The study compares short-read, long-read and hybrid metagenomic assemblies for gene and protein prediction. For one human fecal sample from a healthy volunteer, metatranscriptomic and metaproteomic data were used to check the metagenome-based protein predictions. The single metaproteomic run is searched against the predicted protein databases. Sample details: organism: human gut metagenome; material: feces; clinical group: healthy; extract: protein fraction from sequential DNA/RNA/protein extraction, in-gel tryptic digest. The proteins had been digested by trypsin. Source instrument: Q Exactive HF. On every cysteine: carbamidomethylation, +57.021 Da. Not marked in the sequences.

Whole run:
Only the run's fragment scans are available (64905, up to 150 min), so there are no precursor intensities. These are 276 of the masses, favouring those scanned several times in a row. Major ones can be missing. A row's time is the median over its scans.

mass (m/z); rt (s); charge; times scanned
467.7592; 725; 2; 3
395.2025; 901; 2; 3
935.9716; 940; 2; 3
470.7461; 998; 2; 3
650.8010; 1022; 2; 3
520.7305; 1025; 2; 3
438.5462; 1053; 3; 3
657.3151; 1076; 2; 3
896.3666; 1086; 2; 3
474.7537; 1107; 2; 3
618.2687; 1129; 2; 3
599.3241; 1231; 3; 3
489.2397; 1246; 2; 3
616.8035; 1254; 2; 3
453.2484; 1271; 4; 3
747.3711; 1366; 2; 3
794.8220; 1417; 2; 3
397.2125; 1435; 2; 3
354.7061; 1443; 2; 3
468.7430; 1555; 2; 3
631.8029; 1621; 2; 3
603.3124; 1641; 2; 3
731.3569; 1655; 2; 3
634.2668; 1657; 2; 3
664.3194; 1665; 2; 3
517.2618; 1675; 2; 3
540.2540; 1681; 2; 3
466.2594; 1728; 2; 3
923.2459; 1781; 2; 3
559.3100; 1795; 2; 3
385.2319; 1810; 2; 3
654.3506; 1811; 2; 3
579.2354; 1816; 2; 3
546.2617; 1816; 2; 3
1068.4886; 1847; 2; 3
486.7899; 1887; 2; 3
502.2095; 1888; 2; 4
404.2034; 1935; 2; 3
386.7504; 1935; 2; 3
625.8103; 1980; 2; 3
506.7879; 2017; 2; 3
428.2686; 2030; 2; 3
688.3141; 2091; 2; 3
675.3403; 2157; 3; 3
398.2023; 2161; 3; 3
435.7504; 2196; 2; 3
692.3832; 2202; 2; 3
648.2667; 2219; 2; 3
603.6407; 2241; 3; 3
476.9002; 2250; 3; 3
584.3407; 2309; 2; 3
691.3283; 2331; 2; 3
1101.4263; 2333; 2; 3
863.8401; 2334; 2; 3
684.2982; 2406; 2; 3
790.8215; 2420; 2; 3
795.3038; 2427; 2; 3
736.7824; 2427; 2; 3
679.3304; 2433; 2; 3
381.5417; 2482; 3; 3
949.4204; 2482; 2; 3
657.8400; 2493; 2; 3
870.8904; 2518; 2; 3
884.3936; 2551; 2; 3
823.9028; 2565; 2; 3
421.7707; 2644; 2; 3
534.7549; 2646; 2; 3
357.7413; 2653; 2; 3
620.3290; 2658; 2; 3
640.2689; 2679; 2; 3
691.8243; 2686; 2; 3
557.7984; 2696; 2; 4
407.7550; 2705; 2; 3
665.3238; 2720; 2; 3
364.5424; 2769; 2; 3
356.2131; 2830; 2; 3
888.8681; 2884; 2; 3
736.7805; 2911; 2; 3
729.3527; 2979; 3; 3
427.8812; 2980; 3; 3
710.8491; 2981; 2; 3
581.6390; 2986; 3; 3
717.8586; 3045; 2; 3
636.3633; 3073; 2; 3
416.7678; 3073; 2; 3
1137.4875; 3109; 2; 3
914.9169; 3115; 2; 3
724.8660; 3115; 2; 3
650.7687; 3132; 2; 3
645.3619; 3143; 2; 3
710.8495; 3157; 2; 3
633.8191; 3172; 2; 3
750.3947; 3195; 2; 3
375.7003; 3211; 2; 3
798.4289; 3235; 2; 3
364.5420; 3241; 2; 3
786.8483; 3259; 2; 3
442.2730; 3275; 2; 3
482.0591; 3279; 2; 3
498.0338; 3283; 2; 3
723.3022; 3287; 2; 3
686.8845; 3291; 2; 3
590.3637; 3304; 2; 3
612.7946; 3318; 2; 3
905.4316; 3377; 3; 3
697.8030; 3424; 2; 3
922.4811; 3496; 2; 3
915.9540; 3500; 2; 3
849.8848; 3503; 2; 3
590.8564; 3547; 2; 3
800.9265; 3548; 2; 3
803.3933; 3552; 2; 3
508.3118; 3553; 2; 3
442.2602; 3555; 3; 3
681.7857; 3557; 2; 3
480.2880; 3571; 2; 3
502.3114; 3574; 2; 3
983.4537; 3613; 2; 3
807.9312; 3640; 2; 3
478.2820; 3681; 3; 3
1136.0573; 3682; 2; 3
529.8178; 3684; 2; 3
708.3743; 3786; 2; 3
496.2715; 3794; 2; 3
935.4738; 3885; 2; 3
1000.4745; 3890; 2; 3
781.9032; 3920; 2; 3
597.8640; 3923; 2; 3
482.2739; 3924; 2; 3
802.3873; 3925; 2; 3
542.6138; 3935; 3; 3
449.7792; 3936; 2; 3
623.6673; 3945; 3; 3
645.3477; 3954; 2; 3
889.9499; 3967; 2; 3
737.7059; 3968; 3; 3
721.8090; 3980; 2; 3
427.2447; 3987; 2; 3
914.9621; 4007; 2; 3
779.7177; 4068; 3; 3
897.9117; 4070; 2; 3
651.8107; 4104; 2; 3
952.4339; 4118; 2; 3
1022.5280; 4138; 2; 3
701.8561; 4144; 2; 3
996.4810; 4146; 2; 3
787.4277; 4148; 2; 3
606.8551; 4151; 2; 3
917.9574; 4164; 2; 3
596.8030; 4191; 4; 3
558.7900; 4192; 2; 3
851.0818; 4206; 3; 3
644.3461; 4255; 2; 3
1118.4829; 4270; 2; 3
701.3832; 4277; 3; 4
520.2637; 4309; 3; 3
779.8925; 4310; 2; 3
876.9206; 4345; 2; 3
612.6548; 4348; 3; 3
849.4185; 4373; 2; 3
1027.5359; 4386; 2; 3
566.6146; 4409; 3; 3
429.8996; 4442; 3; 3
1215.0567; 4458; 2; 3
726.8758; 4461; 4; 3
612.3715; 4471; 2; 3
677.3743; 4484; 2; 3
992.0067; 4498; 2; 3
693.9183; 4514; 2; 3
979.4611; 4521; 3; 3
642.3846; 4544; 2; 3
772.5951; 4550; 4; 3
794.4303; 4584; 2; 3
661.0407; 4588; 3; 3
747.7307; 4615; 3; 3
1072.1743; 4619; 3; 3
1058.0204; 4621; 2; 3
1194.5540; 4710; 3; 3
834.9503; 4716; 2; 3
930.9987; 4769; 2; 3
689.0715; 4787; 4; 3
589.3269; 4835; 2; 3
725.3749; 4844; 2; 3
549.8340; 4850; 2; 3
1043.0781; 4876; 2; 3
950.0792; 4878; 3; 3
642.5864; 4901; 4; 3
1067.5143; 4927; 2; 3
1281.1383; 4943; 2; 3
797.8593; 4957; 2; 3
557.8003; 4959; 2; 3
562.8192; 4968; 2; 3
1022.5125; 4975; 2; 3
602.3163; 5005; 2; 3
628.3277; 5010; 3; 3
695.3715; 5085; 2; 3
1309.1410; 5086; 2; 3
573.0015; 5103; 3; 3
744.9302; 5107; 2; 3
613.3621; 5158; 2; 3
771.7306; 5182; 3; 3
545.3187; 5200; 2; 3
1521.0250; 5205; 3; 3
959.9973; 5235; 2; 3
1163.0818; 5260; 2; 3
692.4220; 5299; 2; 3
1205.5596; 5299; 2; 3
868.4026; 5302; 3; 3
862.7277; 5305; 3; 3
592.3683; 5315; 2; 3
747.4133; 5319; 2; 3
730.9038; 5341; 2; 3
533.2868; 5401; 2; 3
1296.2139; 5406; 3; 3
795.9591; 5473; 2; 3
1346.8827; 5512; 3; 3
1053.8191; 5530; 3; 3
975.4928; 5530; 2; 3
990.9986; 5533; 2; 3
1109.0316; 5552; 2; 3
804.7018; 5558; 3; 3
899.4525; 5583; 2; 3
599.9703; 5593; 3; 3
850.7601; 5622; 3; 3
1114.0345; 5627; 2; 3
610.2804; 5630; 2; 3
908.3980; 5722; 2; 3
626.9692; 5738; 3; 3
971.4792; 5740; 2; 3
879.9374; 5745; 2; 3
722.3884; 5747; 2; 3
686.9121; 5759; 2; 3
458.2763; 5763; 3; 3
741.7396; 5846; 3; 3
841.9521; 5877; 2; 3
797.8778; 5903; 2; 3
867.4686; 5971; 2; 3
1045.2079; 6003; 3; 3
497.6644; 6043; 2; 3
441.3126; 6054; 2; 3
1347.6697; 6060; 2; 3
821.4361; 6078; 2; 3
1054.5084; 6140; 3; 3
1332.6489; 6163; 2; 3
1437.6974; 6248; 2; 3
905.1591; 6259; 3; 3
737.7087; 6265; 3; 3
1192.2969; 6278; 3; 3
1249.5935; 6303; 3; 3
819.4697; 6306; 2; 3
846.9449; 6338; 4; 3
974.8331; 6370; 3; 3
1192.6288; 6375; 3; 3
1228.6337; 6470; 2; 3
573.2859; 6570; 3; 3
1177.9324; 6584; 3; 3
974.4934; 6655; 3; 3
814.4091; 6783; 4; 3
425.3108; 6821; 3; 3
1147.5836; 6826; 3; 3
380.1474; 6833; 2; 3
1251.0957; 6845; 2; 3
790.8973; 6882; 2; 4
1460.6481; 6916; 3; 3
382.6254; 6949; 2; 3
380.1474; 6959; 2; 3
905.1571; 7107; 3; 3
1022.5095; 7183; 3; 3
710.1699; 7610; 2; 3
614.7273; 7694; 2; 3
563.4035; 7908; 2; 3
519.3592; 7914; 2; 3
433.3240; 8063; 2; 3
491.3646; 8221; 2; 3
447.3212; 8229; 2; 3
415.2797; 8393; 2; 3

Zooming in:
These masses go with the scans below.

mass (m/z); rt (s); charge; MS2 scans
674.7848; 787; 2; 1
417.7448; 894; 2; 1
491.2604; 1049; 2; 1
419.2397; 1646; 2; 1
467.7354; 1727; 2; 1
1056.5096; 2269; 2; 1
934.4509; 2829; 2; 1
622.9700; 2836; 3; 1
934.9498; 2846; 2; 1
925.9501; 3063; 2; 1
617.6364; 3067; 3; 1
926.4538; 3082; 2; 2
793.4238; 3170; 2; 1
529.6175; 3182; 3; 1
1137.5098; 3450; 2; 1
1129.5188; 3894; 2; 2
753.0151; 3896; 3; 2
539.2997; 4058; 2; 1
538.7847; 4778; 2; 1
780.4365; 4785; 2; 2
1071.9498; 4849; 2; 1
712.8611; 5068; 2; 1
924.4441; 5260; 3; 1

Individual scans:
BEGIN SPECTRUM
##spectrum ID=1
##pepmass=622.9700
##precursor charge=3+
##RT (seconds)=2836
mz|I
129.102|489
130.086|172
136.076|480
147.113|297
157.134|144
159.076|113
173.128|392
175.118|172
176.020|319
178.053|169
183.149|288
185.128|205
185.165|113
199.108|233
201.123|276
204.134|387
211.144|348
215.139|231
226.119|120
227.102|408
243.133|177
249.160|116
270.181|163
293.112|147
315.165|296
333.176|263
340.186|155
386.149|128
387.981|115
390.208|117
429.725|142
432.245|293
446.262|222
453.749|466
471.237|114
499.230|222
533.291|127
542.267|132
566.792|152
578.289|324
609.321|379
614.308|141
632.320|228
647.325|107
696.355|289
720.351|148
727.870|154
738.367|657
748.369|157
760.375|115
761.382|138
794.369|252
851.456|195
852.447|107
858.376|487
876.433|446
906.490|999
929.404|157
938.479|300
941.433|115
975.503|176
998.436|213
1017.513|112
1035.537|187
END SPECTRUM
Candidates, best first: {"M[+15.9949]THISTGGGASLEYLEGK": "99%"}
What each peak is: y1-H2O+ 129.102, y1-NH3+ 130.086, imm Y 136.076, y1+ 147.113, y2+ 204.134, y3-H2O+ 315.165, y3+ 333.176, b3+ 386.149, y4+ 446.262, a4+ 471.237, b4+ 499.230, y5+ 609.321, y13-H2O++ 632.320, y6-H2O+ 720.351, y6+ 738.367, y7+ 851.456, b9+ 858.376, b10+ 929.404, y8+ 938.479, b11-H2O+ 998.436

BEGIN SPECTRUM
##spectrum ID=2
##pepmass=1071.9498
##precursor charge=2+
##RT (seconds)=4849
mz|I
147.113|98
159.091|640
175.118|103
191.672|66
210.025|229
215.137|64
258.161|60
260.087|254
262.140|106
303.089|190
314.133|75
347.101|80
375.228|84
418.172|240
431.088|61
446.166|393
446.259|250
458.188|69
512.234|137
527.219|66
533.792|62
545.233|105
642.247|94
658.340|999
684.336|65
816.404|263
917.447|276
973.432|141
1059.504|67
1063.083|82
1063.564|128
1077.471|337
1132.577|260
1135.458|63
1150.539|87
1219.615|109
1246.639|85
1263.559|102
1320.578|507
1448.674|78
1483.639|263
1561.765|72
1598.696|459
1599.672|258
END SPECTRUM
Candidates, best first: {"SGDWVDYGWCTGTPDALDK": "90%"}
What each peak is: y1+ 147.113, imm W 159.091, b3+ 260.087, y2+ 262.140, int(TPD) 314.133, y3+ 375.228, a4+ 418.172, b4+ 446.166, y4+ 446.259, int(PDALD) 512.234, b5-H2O+ 527.219, b5+ 545.233, b6-H2O+ 642.247, y6+ 658.340, y8+ 816.404, y9+ 917.447, y10+ 1077.471, y11+ 1263.559, y12+ 1320.578, y13+ 1483.639, y14+ 1598.696

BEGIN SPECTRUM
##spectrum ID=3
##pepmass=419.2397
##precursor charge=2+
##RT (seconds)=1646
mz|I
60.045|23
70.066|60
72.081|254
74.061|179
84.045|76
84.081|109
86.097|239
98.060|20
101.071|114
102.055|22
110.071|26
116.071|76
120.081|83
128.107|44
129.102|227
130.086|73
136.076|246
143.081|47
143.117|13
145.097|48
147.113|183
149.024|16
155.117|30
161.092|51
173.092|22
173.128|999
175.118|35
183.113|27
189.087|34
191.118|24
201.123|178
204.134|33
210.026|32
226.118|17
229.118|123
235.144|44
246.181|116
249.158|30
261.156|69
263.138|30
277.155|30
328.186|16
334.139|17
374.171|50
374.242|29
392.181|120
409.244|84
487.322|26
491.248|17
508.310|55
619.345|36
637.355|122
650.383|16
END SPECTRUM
Candidates, best first: {"TVEVYVK": "99%"}
What each peak is: imm V 72.081, a1+ 74.061, imm E-H2O 84.045, imm K-NH3 84.081, imm E 102.055, y1-H2O+ 129.102, y1-NH3+ 130.086, imm Y 136.076, y1+ 147.113, a2+ 173.128, b2-H2O+ 183.113, b2+ 201.123, int(VE) 229.118, int(VY-CO) 235.144, y2+ 246.181, int(VY) 263.138, int(VEV) 328.186, int(EVY-H2O) 374.171, int(EVY) 392.181, y3+ 409.244, int(VEVY) 491.248, y4+ 508.310, y5-H2O+ 619.345, y5+ 637.355

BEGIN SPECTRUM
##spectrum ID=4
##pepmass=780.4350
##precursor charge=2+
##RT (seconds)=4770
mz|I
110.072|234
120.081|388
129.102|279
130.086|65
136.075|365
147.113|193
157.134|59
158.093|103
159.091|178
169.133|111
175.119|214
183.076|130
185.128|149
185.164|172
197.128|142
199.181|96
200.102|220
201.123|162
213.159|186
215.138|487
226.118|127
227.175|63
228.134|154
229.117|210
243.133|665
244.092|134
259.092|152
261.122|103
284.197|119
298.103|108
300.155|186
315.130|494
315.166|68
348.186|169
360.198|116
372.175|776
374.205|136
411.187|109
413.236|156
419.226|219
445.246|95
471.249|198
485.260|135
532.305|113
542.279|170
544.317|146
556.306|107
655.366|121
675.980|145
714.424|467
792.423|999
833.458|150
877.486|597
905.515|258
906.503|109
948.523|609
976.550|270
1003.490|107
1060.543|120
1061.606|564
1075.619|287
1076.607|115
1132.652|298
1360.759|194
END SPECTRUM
Candidates, best first: {"IEEIVAIPYLANSK": "99%"}
What each peak is: y1-H2O+ 129.102, y1-NH3+ 130.086, imm Y 136.075, y1+ 147.113, a2+ 215.138, b2+ 243.133, int(IVA) 284.197, y3+ 348.186, b3+ 372.175, int(IPY) 374.205, int(EIVA) 413.236, y4+ 419.226, int(AIPY) 445.246, b4+ 485.260, y5+ 532.305, b6+ 655.366, y7+ 792.423, y8+ 905.515, y9+ 976.550, y10+ 1075.619

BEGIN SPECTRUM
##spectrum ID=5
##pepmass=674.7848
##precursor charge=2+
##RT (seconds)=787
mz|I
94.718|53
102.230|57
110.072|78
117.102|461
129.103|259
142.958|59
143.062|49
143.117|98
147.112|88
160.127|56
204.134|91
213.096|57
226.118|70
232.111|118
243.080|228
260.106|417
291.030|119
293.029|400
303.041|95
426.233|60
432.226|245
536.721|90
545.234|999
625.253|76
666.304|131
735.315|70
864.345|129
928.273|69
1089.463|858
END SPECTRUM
Candidates, best first: {"VCPQENQCEGK": "95%"}
What each peak is: y1-H2O+ 129.103, y1+ 147.112, y2+ 204.134, int(PQ) 226.118, a2+ 232.111, b2+ 260.106, y9-NH3++ 536.721, y9++ 545.234, y10++ 625.253, y6+ 735.315, y7+ 864.345, y9+ 1089.463

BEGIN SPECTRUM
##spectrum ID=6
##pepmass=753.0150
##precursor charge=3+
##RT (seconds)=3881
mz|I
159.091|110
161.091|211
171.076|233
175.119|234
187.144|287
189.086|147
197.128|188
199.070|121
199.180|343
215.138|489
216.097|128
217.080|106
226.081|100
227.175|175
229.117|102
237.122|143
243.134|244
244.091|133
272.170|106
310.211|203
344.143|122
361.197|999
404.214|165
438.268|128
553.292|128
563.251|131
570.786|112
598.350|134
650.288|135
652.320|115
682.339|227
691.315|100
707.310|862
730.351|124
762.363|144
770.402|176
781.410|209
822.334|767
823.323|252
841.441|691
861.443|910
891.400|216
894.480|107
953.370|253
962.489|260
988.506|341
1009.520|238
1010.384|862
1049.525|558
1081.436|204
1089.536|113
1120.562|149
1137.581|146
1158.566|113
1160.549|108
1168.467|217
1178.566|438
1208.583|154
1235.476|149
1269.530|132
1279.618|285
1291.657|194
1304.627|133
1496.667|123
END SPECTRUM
Candidates, best first: {"KAELGVDGAFTSAGMDGSSDWR": "99%"}
What each peak is: imm W 159.091, y1+ 175.119, int(EL-CO) 215.138, int(SAG) 216.097, int(EL) 243.134, int(DGA) 244.091, y2+ 361.197, y4+ 563.251, b6+ 598.350, y5+ 650.288, y6+ 707.310, b8+ 770.402, y7+ 822.334, b9+ 841.441, b19++ 891.400, y8+ 953.370, b10+ 988.506, y9+ 1010.384, y10+ 1081.436, b11+ 1089.536, b12-H2O+ 1158.566, y11+ 1168.467, y12+ 1269.530, b14+ 1304.627
Probable co-eluting peptide: TSQNSELNNMQDLVEDYKK (3+, m/z 752.69): b2+ 189.086, y3+ 438.268, y4+ 553.292, y5+ 682.339, y6+ 781.410, y8+ 1009.520, y9+ 1137.581

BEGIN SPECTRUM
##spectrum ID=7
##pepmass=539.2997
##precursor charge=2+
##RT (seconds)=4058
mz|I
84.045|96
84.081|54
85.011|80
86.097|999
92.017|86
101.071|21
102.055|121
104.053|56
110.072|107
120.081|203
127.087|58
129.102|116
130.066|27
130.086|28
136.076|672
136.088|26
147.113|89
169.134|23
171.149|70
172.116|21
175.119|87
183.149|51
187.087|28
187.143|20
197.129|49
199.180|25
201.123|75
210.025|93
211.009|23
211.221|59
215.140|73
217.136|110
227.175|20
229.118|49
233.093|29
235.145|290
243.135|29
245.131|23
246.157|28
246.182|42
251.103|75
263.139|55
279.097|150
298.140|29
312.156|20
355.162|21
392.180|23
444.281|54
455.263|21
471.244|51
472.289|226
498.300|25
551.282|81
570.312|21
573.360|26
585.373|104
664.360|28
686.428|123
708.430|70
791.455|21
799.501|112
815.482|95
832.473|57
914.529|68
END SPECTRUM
Candidates, best first: {"YDLTLPLSR": "99%"}
What each peak is: imm L/I 86.097, imm Y 136.076, y1+ 175.119, int(LT-CO) 187.143, int(LT-H2O) 197.129, int(LS) 201.123, int(LT) 215.140, int(DL) 229.118, a2+ 251.103, b2+ 279.097, b3+ 392.180, y4-NH3+ 455.263, y4+ 472.289, y5+ 585.373, y6+ 686.428, y7+ 799.501, y8+ 914.529

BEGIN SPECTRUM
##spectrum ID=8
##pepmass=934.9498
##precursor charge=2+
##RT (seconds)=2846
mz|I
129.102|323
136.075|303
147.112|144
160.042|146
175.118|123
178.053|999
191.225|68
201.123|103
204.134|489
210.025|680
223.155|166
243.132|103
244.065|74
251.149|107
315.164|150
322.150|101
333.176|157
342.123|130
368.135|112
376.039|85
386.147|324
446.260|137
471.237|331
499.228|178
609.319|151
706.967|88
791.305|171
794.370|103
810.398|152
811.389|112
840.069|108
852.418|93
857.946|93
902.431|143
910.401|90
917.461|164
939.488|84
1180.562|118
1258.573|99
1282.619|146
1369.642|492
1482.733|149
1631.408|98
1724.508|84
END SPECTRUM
Candidates, best first: {"M[+15.9949]THISTGGGASLEYLEGK as its M+2 isotope": "90%"}
What each peak is: y1-H2O+ 129.102, imm Y 136.075, y1+ 147.112, y2+ 204.134, y3-H2O+ 315.164, b3-CH4SO+ 322.150, y3+ 333.176, b3-H2O+ 368.135, b3+ 386.147, y4+ 446.260, a4+ 471.237, b4+ 499.228, y5+ 609.319, y12+ 1180.562, b13+ 1258.573

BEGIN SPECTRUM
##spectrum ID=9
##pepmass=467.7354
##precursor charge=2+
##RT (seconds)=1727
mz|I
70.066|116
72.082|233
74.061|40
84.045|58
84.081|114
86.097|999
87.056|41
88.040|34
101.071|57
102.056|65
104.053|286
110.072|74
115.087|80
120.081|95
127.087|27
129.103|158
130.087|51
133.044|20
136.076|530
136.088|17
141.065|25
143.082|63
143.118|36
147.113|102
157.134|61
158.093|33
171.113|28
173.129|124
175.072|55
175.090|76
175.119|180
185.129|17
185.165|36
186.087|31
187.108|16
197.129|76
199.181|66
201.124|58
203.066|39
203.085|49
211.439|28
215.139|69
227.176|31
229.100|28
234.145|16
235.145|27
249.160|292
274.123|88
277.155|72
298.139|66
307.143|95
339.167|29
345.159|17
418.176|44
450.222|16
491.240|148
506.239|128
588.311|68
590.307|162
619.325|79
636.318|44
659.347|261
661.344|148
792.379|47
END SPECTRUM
Candidates, best first: {"AAMAVANMR": "99%"}
What each peak is: imm V 72.082, imm N 87.056, imm M 104.053, a2+ 115.087, b2+ 143.082, y1-NH3+ 158.093, y1+ 175.119, b3+ 274.123, b4+ 345.159, y4+ 491.240, y5+ 590.307, y6+ 661.344, y7+ 792.379

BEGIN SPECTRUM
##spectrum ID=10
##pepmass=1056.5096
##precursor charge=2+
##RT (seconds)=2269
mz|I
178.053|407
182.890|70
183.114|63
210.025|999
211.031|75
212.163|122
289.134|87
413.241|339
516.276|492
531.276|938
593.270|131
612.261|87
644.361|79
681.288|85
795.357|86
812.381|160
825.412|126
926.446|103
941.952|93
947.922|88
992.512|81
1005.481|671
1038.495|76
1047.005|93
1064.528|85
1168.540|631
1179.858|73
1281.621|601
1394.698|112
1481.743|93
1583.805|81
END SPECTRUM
Candidates, best first: {"EVADNTSILYGGSCKPSNAK as its M+1 isotope": "90%"}
What each peak is: int(CK) 289.134, y5+ 516.276, b6-H2O+ 612.261, b8-H2O+ 812.381, b9-NH3+ 926.446, y18++ 941.952, y10+ 1005.481, precursor-H2O++ 1047.005, y11+ 1168.540, y12+ 1281.621, y13+ 1394.698, y14+ 1481.743

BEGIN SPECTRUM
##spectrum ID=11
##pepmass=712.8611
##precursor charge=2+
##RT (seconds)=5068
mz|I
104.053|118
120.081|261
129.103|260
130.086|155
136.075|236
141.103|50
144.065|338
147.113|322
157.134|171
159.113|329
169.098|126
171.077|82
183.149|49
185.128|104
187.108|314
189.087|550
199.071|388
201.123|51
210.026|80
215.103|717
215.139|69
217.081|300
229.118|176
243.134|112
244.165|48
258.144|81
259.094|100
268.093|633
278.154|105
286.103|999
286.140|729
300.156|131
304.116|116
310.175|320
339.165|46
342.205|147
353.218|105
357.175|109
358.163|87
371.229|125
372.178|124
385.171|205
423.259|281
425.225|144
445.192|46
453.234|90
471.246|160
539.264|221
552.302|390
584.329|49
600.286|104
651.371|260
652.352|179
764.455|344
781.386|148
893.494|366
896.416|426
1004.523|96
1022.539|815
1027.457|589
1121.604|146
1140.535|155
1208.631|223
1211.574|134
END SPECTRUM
Candidates, best first: {"DTSVEEIVELYK": "99%"}
What each peak is: y1-H2O+ 129.103, y1-NH3+ 130.086, imm Y 136.075, y1+ 147.113, int(SV-CO) 159.113, int(SV-H2O) 169.098, int(SV) 187.108, a2+ 189.087, b2-H2O+ 199.071, int(VE-CO) 201.123, int(EI-CO) 215.139, b2+ 217.081, int(VE) 229.118, int(EI) 243.134, int(EE) 259.094, b3-H2O+ 286.103, b3+ 304.116, y2+ 310.175, int(EIV) 342.205, int(VEE) 358.163, int(EEI) 372.178, b4-H2O+ 385.171, y3+ 423.259, int(SVEE) 445.192, int(VEEI) 471.246, y4+ 552.302, y5+ 651.371, y6+ 764.455, y7+ 893.494, y8-H2O+ 1004.523, y8+ 1022.539, y9+ 1121.604, y10+ 1208.631
Probable co-eluting peptide: VDALMDEINFMK (2+, m/z 713.34): b2+ 215.103, y2+ 278.154, b3+ 286.140, y4+ 539.264, y5+ 652.352, y6+ 781.386, y7+ 896.416, y8+ 1027.457, y9+ 1140.535, y10+ 1211.574

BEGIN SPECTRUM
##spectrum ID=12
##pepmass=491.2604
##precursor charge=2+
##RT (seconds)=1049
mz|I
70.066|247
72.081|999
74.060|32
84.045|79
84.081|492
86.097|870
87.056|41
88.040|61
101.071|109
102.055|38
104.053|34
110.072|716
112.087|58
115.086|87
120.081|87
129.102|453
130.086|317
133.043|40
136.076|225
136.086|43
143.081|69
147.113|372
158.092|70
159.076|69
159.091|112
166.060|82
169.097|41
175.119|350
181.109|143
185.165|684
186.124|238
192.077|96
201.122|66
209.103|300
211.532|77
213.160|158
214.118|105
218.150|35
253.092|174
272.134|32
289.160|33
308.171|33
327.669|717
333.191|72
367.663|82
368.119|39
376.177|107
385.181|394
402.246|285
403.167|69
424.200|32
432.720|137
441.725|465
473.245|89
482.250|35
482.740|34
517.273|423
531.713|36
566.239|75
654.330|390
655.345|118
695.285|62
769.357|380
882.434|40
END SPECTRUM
Candidates, best first: {"VLDHDINR": "99%"}
What each peak is: imm V 72.081, imm L/I 86.097, imm N 87.056, imm D 88.040, imm H 110.072, imm R-NH3 112.087, y1-NH3+ 158.092, y1+ 175.119, a2+ 185.165, b2+ 213.160, int(DH) 253.092, y2-NH3+ 272.134, y2+ 289.160, y5++ 327.669, int(DHD) 368.119, y6-H2O++ 376.177, y6++ 385.181, y3+ 402.246, y7-H2O++ 432.720, y7++ 441.725, precursor-H2O++ 482.250, precursor-NH3++ 482.740, y4+ 517.273, y5+ 654.330, y6+ 769.357, y7+ 882.434

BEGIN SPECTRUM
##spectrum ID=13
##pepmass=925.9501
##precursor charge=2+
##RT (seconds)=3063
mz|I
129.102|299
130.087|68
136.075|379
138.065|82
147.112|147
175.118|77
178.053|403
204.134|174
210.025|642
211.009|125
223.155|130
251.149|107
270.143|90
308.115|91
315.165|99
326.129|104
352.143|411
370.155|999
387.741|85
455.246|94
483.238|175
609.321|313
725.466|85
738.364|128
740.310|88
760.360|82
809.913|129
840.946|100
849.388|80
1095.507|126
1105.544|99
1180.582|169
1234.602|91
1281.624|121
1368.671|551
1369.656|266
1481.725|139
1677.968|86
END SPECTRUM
Compared with scan 1, the neutral mass is about 16.00 Da lighter. Recurring here: scan 1's y1+, y2+, y5+ and y6+. Shifted by that mass: scan 1's b3+ to 370.155, b4+ to 483.238.
Candidates, best first: {"MTHISTGGGASLEYLEGK": "99%"}
What each peak is: y1-H2O+ 129.102, y1-NH3+ 130.087, imm Y 136.075, y1+ 147.112, y2+ 204.134, int(HI-CO) 223.155, int(HI) 251.149, y3-H2O+ 315.165, b3-H2O+ 352.143, b3+ 370.155, a4+ 455.246, b4+ 483.238, y5+ 609.321, y6+ 738.364, y16++ 809.913, b12-H2O+ 1095.507, y11-H2O+ 1105.544, y12+ 1180.582, y13+ 1281.624, y14+ 1368.671, y15+ 1481.725

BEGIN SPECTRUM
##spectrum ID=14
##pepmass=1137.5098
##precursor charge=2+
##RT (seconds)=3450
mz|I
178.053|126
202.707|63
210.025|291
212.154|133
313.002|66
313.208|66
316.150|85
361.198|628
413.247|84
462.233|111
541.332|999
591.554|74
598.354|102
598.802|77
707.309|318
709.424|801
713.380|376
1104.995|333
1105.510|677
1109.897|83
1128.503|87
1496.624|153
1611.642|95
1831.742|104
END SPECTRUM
Candidates, best first: {"KAELGVDGAFTSAGM[+15.9949]DGSSDWR as its M+1 isotope": "60%"}
What each peak is: y2+ 361.198, b6+ 598.354, y6+ 707.309, b7+ 713.380, precursor-NH3++ 1128.503, y18+ 1831.742

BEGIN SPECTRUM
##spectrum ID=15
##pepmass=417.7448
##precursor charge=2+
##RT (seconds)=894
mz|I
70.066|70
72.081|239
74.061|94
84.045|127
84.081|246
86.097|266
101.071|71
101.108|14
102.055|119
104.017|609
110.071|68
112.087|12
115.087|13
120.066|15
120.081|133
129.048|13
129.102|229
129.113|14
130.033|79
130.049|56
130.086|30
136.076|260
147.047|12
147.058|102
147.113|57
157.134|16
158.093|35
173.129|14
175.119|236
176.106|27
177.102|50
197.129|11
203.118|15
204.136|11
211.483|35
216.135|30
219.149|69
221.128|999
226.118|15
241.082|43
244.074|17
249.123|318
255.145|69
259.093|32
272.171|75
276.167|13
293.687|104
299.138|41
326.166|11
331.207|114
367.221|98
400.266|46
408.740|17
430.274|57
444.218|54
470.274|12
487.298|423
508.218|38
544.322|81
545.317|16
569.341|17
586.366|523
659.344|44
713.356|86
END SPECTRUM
Candidates, best first: {"TFVSKPR": "99%"}
What each peak is: imm P 70.066, imm V 72.081, a1+ 74.061, imm K-NH3 84.081, imm K 101.108, imm R-NH3 112.087, imm F 120.081, imm R 129.113, y1-NH3+ 158.093, y1+ 175.119, int(SK) 216.135, a2+ 221.128, b2+ 249.123, y2-NH3+ 255.145, y2+ 272.171, y5++ 293.687, y6++ 367.221, y3+ 400.266, precursor-H2O++ 408.740, y4-NH3+ 470.274, y4+ 487.298, y5-NH3+ 569.341, y5+ 586.366

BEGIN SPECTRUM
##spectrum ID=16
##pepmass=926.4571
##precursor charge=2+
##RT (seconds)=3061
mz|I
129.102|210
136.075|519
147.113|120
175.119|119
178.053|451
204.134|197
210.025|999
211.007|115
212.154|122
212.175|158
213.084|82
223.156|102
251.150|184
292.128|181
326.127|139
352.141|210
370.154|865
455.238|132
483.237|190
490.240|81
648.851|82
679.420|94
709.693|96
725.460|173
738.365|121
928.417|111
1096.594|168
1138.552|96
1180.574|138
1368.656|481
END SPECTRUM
Candidates, best first: {"MTHISTGGGASLEYLEGK as its M+1 isotope": "90%"}
What each peak is: y1-H2O+ 129.102, imm Y 136.075, y1+ 147.113, y2+ 204.134, int(HI-CO) 223.156, int(HI) 251.150, b3-H2O+ 352.141, b3+ 370.154, b4+ 483.237, y6+ 738.365, y12+ 1180.574, y14+ 1368.656

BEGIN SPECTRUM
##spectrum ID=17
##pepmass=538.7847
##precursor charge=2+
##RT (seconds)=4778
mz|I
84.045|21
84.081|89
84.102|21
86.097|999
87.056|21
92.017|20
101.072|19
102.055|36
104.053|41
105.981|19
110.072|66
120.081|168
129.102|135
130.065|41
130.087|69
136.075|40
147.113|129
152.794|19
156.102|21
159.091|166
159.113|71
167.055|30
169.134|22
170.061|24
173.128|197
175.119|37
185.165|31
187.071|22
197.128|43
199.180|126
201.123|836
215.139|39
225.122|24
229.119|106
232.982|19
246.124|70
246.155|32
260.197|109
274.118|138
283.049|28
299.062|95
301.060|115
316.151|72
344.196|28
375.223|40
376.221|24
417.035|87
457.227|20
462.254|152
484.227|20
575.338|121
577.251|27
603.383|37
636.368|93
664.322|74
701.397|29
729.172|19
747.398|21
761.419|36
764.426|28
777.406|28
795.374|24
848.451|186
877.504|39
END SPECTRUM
Candidates, best first: {"DISWISDLK": "99%"}
What each peak is: imm K-NH3 84.081, imm L/I 86.097, y1-H2O+ 129.102, y1-NH3+ 130.087, y1+ 147.113, imm W 159.091, a2+ 201.123, b2+ 229.119, int(SW-CO) 246.124, y2+ 260.197, int(SW) 274.118, b3+ 316.151, y3+ 375.223, y4+ 462.254, y5+ 575.338, y6+ 761.419, y7+ 848.451

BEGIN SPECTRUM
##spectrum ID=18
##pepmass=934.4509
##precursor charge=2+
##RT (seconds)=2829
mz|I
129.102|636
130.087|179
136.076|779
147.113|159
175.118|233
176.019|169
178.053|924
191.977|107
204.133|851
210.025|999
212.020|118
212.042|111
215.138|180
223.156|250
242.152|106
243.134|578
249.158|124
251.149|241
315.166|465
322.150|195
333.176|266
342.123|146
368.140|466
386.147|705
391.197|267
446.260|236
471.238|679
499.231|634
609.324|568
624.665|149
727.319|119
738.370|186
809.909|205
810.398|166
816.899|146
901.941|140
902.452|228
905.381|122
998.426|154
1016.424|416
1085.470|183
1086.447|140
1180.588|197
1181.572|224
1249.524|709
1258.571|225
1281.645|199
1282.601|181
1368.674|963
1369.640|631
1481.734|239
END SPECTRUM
Candidates, best first: {"M[+15.9949]THISTGGGASLEYLEGK as its M+1 isotope": "99%"}
What each peak is: y1-H2O+ 129.102, y1-NH3+ 130.087, imm Y 136.076, y1+ 147.113, y2+ 204.133, int(LE-CO) 215.138, int(HI-CO) 223.156, int(LE) 243.134, int(HI) 251.149, y3-H2O+ 315.166, b3-CH4SO+ 322.150, y3+ 333.176, b3-H2O+ 368.140, b3+ 386.147, y4+ 446.260, a4+ 471.238, b4+ 499.231, y5+ 609.324, y6+ 738.370, y16++ 809.909, b11-H2O+ 998.426, y12+ 1180.588, b13+ 1258.571, y13+ 1281.645, y14+ 1368.674, y15+ 1481.734

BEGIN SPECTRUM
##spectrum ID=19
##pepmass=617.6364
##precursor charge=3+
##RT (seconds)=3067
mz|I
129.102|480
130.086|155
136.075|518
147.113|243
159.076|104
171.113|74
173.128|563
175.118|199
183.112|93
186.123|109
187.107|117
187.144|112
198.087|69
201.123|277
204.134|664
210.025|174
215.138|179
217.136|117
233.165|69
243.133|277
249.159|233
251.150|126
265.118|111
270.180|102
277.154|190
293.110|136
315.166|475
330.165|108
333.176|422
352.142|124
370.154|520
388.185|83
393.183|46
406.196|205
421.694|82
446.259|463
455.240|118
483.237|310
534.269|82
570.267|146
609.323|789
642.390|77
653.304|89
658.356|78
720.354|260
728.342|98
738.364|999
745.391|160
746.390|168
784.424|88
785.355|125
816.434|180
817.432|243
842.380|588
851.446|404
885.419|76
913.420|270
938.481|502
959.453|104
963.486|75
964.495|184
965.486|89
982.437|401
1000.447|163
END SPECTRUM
Same neutral mass as scan 13, in a different charge state and at about the same time. The peaks in common include that scan's b3+, b4+, y1+, y2+, y5+ and y6+.
Candidates, best first: {"MTHISTGGGASLEYLEGK": "99%"}
What each peak is: y1-H2O+ 129.102, y1-NH3+ 130.086, imm Y 136.075, y1+ 147.113, int(TG) 159.076, int(IS-CO) 173.128, int(IS-H2O) 183.112, y2-H2O+ 186.123, y2-NH3+ 187.107, int(IS) 201.123, y2+ 204.134, int(LE-CO) 215.138, int(LE) 243.133, int(YL-CO) 249.159, int(HI) 251.150, int(EY-CO) 265.118, int(YL) 277.154, int(EY) 293.110, y3-H2O+ 315.166, int(SLE) 330.165, y3+ 333.176, b3-H2O+ 352.142, b3+ 370.154, int(LEY-H2O) 388.185, b8++ 393.183, int(LEY) 406.196, b9++ 421.694, y4+ 446.259, a4+ 455.240, b4+ 483.237, b5+ 570.267, y5+ 609.323, b6-H2O+ 653.304, y6-H2O+ 720.354, b7+ 728.342, y6+ 738.364, b8+ 785.355, b9+ 842.380, y7+ 851.446, a10+ 885.419, b10+ 913.420, y8+ 938.481, b11-H2O+ 982.437, b11+ 1000.447

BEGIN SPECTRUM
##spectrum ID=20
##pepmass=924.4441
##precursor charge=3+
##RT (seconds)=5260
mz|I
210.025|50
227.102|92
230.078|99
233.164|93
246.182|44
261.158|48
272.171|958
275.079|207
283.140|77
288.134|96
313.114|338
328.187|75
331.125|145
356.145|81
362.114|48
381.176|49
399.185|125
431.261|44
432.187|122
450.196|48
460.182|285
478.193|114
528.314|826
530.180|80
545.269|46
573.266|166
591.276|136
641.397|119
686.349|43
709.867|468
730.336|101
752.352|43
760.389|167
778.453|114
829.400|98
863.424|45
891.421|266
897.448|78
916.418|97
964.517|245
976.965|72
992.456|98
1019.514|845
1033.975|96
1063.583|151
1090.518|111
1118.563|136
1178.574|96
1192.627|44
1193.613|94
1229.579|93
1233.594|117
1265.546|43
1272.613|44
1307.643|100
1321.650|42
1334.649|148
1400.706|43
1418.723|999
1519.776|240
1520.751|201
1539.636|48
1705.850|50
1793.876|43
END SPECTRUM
Candidates, best first: {"DGGTFLLNCSWVPEEIGDHLPGQVK as its M+3 isotope": "50%", "DGGTFLLN[+0.9840]CSWPVEEIGDHLPGQVK as its M+2 isotope": "20%"}
What each peak is under the best match: int(PE) 227.102, b3+ 230.078, int(FL-CO) 233.164, y2+ 246.182, int(FL) 261.158, int(NC) 275.079, int(PGQ) 283.140, b4-H2O+ 313.114, b4+ 331.125, int(PEE) 356.145, int(NCS) 362.114, y4+ 431.261, a5+ 450.196, b5-H2O+ 460.182, b5+ 478.193, y5+ 528.314, b6-H2O+ 573.266, b6+ 591.276, y6+ 641.397, b7-H2O+ 686.349, y13++ 709.867, y7+ 778.453, y10+ 1063.583, y11+ 1192.627, y13-H2O+ 1400.706, y13+ 1418.723

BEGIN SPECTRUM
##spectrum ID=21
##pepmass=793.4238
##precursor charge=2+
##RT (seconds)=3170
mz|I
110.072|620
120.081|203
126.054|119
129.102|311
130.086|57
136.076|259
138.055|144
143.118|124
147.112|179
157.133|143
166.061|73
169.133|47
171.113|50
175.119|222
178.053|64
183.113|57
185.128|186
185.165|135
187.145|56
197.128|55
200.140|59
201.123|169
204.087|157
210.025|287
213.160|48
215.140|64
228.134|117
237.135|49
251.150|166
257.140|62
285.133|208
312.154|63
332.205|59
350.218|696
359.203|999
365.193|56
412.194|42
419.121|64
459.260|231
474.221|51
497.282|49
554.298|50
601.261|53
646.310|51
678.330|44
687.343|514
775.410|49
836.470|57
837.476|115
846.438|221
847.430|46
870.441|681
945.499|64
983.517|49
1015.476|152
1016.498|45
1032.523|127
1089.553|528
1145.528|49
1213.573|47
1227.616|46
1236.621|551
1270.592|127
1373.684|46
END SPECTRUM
Candidates, best first: {"IVHFGSVSLTADPSR": "99%"}
What each peak is: imm H 110.072, imm F 120.081, y1+ 175.119, int(SL-H2O) 183.113, a2+ 185.165, int(LT-CO) 187.145, int(LT-H2O) 197.128, int(SL) 201.123, b2+ 213.160, int(LT) 215.140, int(VH) 237.135, int(HF-CO) 257.140, int(HF) 285.133, b3-H2O+ 332.205, b3+ 350.218, y3+ 359.203, b4+ 497.282, b5+ 554.298, y6+ 646.310, y13-H2O++ 678.330, y13++ 687.343, y8+ 846.438, y9+ 945.499, y10+ 1032.523, y11+ 1089.553, b12+ 1227.616, y12+ 1236.621, y13+ 1373.684

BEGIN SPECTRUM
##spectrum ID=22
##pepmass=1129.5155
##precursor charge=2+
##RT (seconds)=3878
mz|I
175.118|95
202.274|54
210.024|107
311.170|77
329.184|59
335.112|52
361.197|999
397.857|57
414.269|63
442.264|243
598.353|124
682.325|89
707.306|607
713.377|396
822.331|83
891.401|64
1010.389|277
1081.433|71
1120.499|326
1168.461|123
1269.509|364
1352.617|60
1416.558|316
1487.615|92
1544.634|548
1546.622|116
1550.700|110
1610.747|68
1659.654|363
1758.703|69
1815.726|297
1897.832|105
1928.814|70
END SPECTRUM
Candidates, best first: {"KAELGVDGAFTSAGMDGSSDWR as its M+1 isotope": "99%"}
What each peak is: y1+ 175.118, b3-H2O+ 311.170, b3+ 329.184, y2+ 361.197, a4+ 414.269, b4+ 442.264, b6+ 598.353, y6+ 707.306, b7+ 713.377, y7+ 822.331, b19++ 891.401, y9+ 1010.389, y10+ 1081.433, precursor-NH3++ 1120.499, y11+ 1168.461, y12+ 1269.509, y13+ 1416.558, y14+ 1487.615, y15+ 1544.634, b16+ 1550.700, y16+ 1659.654, y18+ 1815.726, y19+ 1928.814

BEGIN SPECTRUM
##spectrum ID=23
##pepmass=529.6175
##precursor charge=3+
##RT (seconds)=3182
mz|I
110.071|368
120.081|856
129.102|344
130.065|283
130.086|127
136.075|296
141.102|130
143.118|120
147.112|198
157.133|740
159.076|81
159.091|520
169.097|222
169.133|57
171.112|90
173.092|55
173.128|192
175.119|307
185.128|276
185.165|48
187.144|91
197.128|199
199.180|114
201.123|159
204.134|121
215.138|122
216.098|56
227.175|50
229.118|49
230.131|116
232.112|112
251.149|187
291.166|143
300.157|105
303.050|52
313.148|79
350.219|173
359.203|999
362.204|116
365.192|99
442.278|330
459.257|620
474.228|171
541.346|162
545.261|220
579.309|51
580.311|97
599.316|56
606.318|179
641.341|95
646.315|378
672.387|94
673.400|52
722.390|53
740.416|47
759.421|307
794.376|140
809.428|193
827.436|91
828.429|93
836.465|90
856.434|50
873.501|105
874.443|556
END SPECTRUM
Candidates, best first: {"IVHFGSVSLTADPSR as its M+1 isotope": "99%"}
What each peak is: imm H 110.071, imm F 120.081, y1+ 175.119, a2+ 185.165, b3+ 350.219, y3+ 359.203, y4+ 474.228, y5+ 545.261, b6+ 641.341, y6+ 646.315, b7-H2O+ 722.390, b7+ 740.416, b8-H2O+ 809.428, b8+ 827.436, y8-H2O+ 828.429

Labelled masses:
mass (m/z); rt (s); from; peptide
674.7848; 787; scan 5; VCPQENQCEGK
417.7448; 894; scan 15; TFVSKPR
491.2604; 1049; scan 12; VLDHDINR
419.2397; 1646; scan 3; TVEVYVK
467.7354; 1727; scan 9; AAMAVANMR
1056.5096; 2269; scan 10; EVADNTSILYGGSCKPSNAK as its M+1 isotope
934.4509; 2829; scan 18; M[+15.9949]THISTGGGASLEYLEGK as its M+1 isotope
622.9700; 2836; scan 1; M[+15.9949]THISTGGGASLEYLEGK
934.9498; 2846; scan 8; M[+15.9949]THISTGGGASLEYLEGK as its M+2 isotope
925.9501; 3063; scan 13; MTHISTGGGASLEYLEGK
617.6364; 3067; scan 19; MTHISTGGGASLEYLEGK
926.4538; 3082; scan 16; MTHISTGGGASLEYLEGK as its M+1 isotope
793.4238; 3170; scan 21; IVHFGSVSLTADPSR
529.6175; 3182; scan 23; IVHFGSVSLTADPSR as its M+1 isotope
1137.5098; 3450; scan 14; KAELGVDGAFTSAGM[+15.9949]DGSSDWR as its M+1 isotope (uncertain)
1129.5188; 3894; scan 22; KAELGVDGAFTSAGMDGSSDWR as its M+1 isotope
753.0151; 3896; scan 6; KAELGVDGAFTSAGMDGSSDWR
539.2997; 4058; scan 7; YDLTLPLSR
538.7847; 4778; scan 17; DISWISDLK
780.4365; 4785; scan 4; IEEIVAIPYLANSK
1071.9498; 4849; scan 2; SGDWVDYGWCTGTPDALDK
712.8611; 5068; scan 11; DTSVEEIVELYK
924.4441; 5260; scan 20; DGGTFLLNCSWVPEEIGDHLPGQVK as its M+3 isotope (uncertain)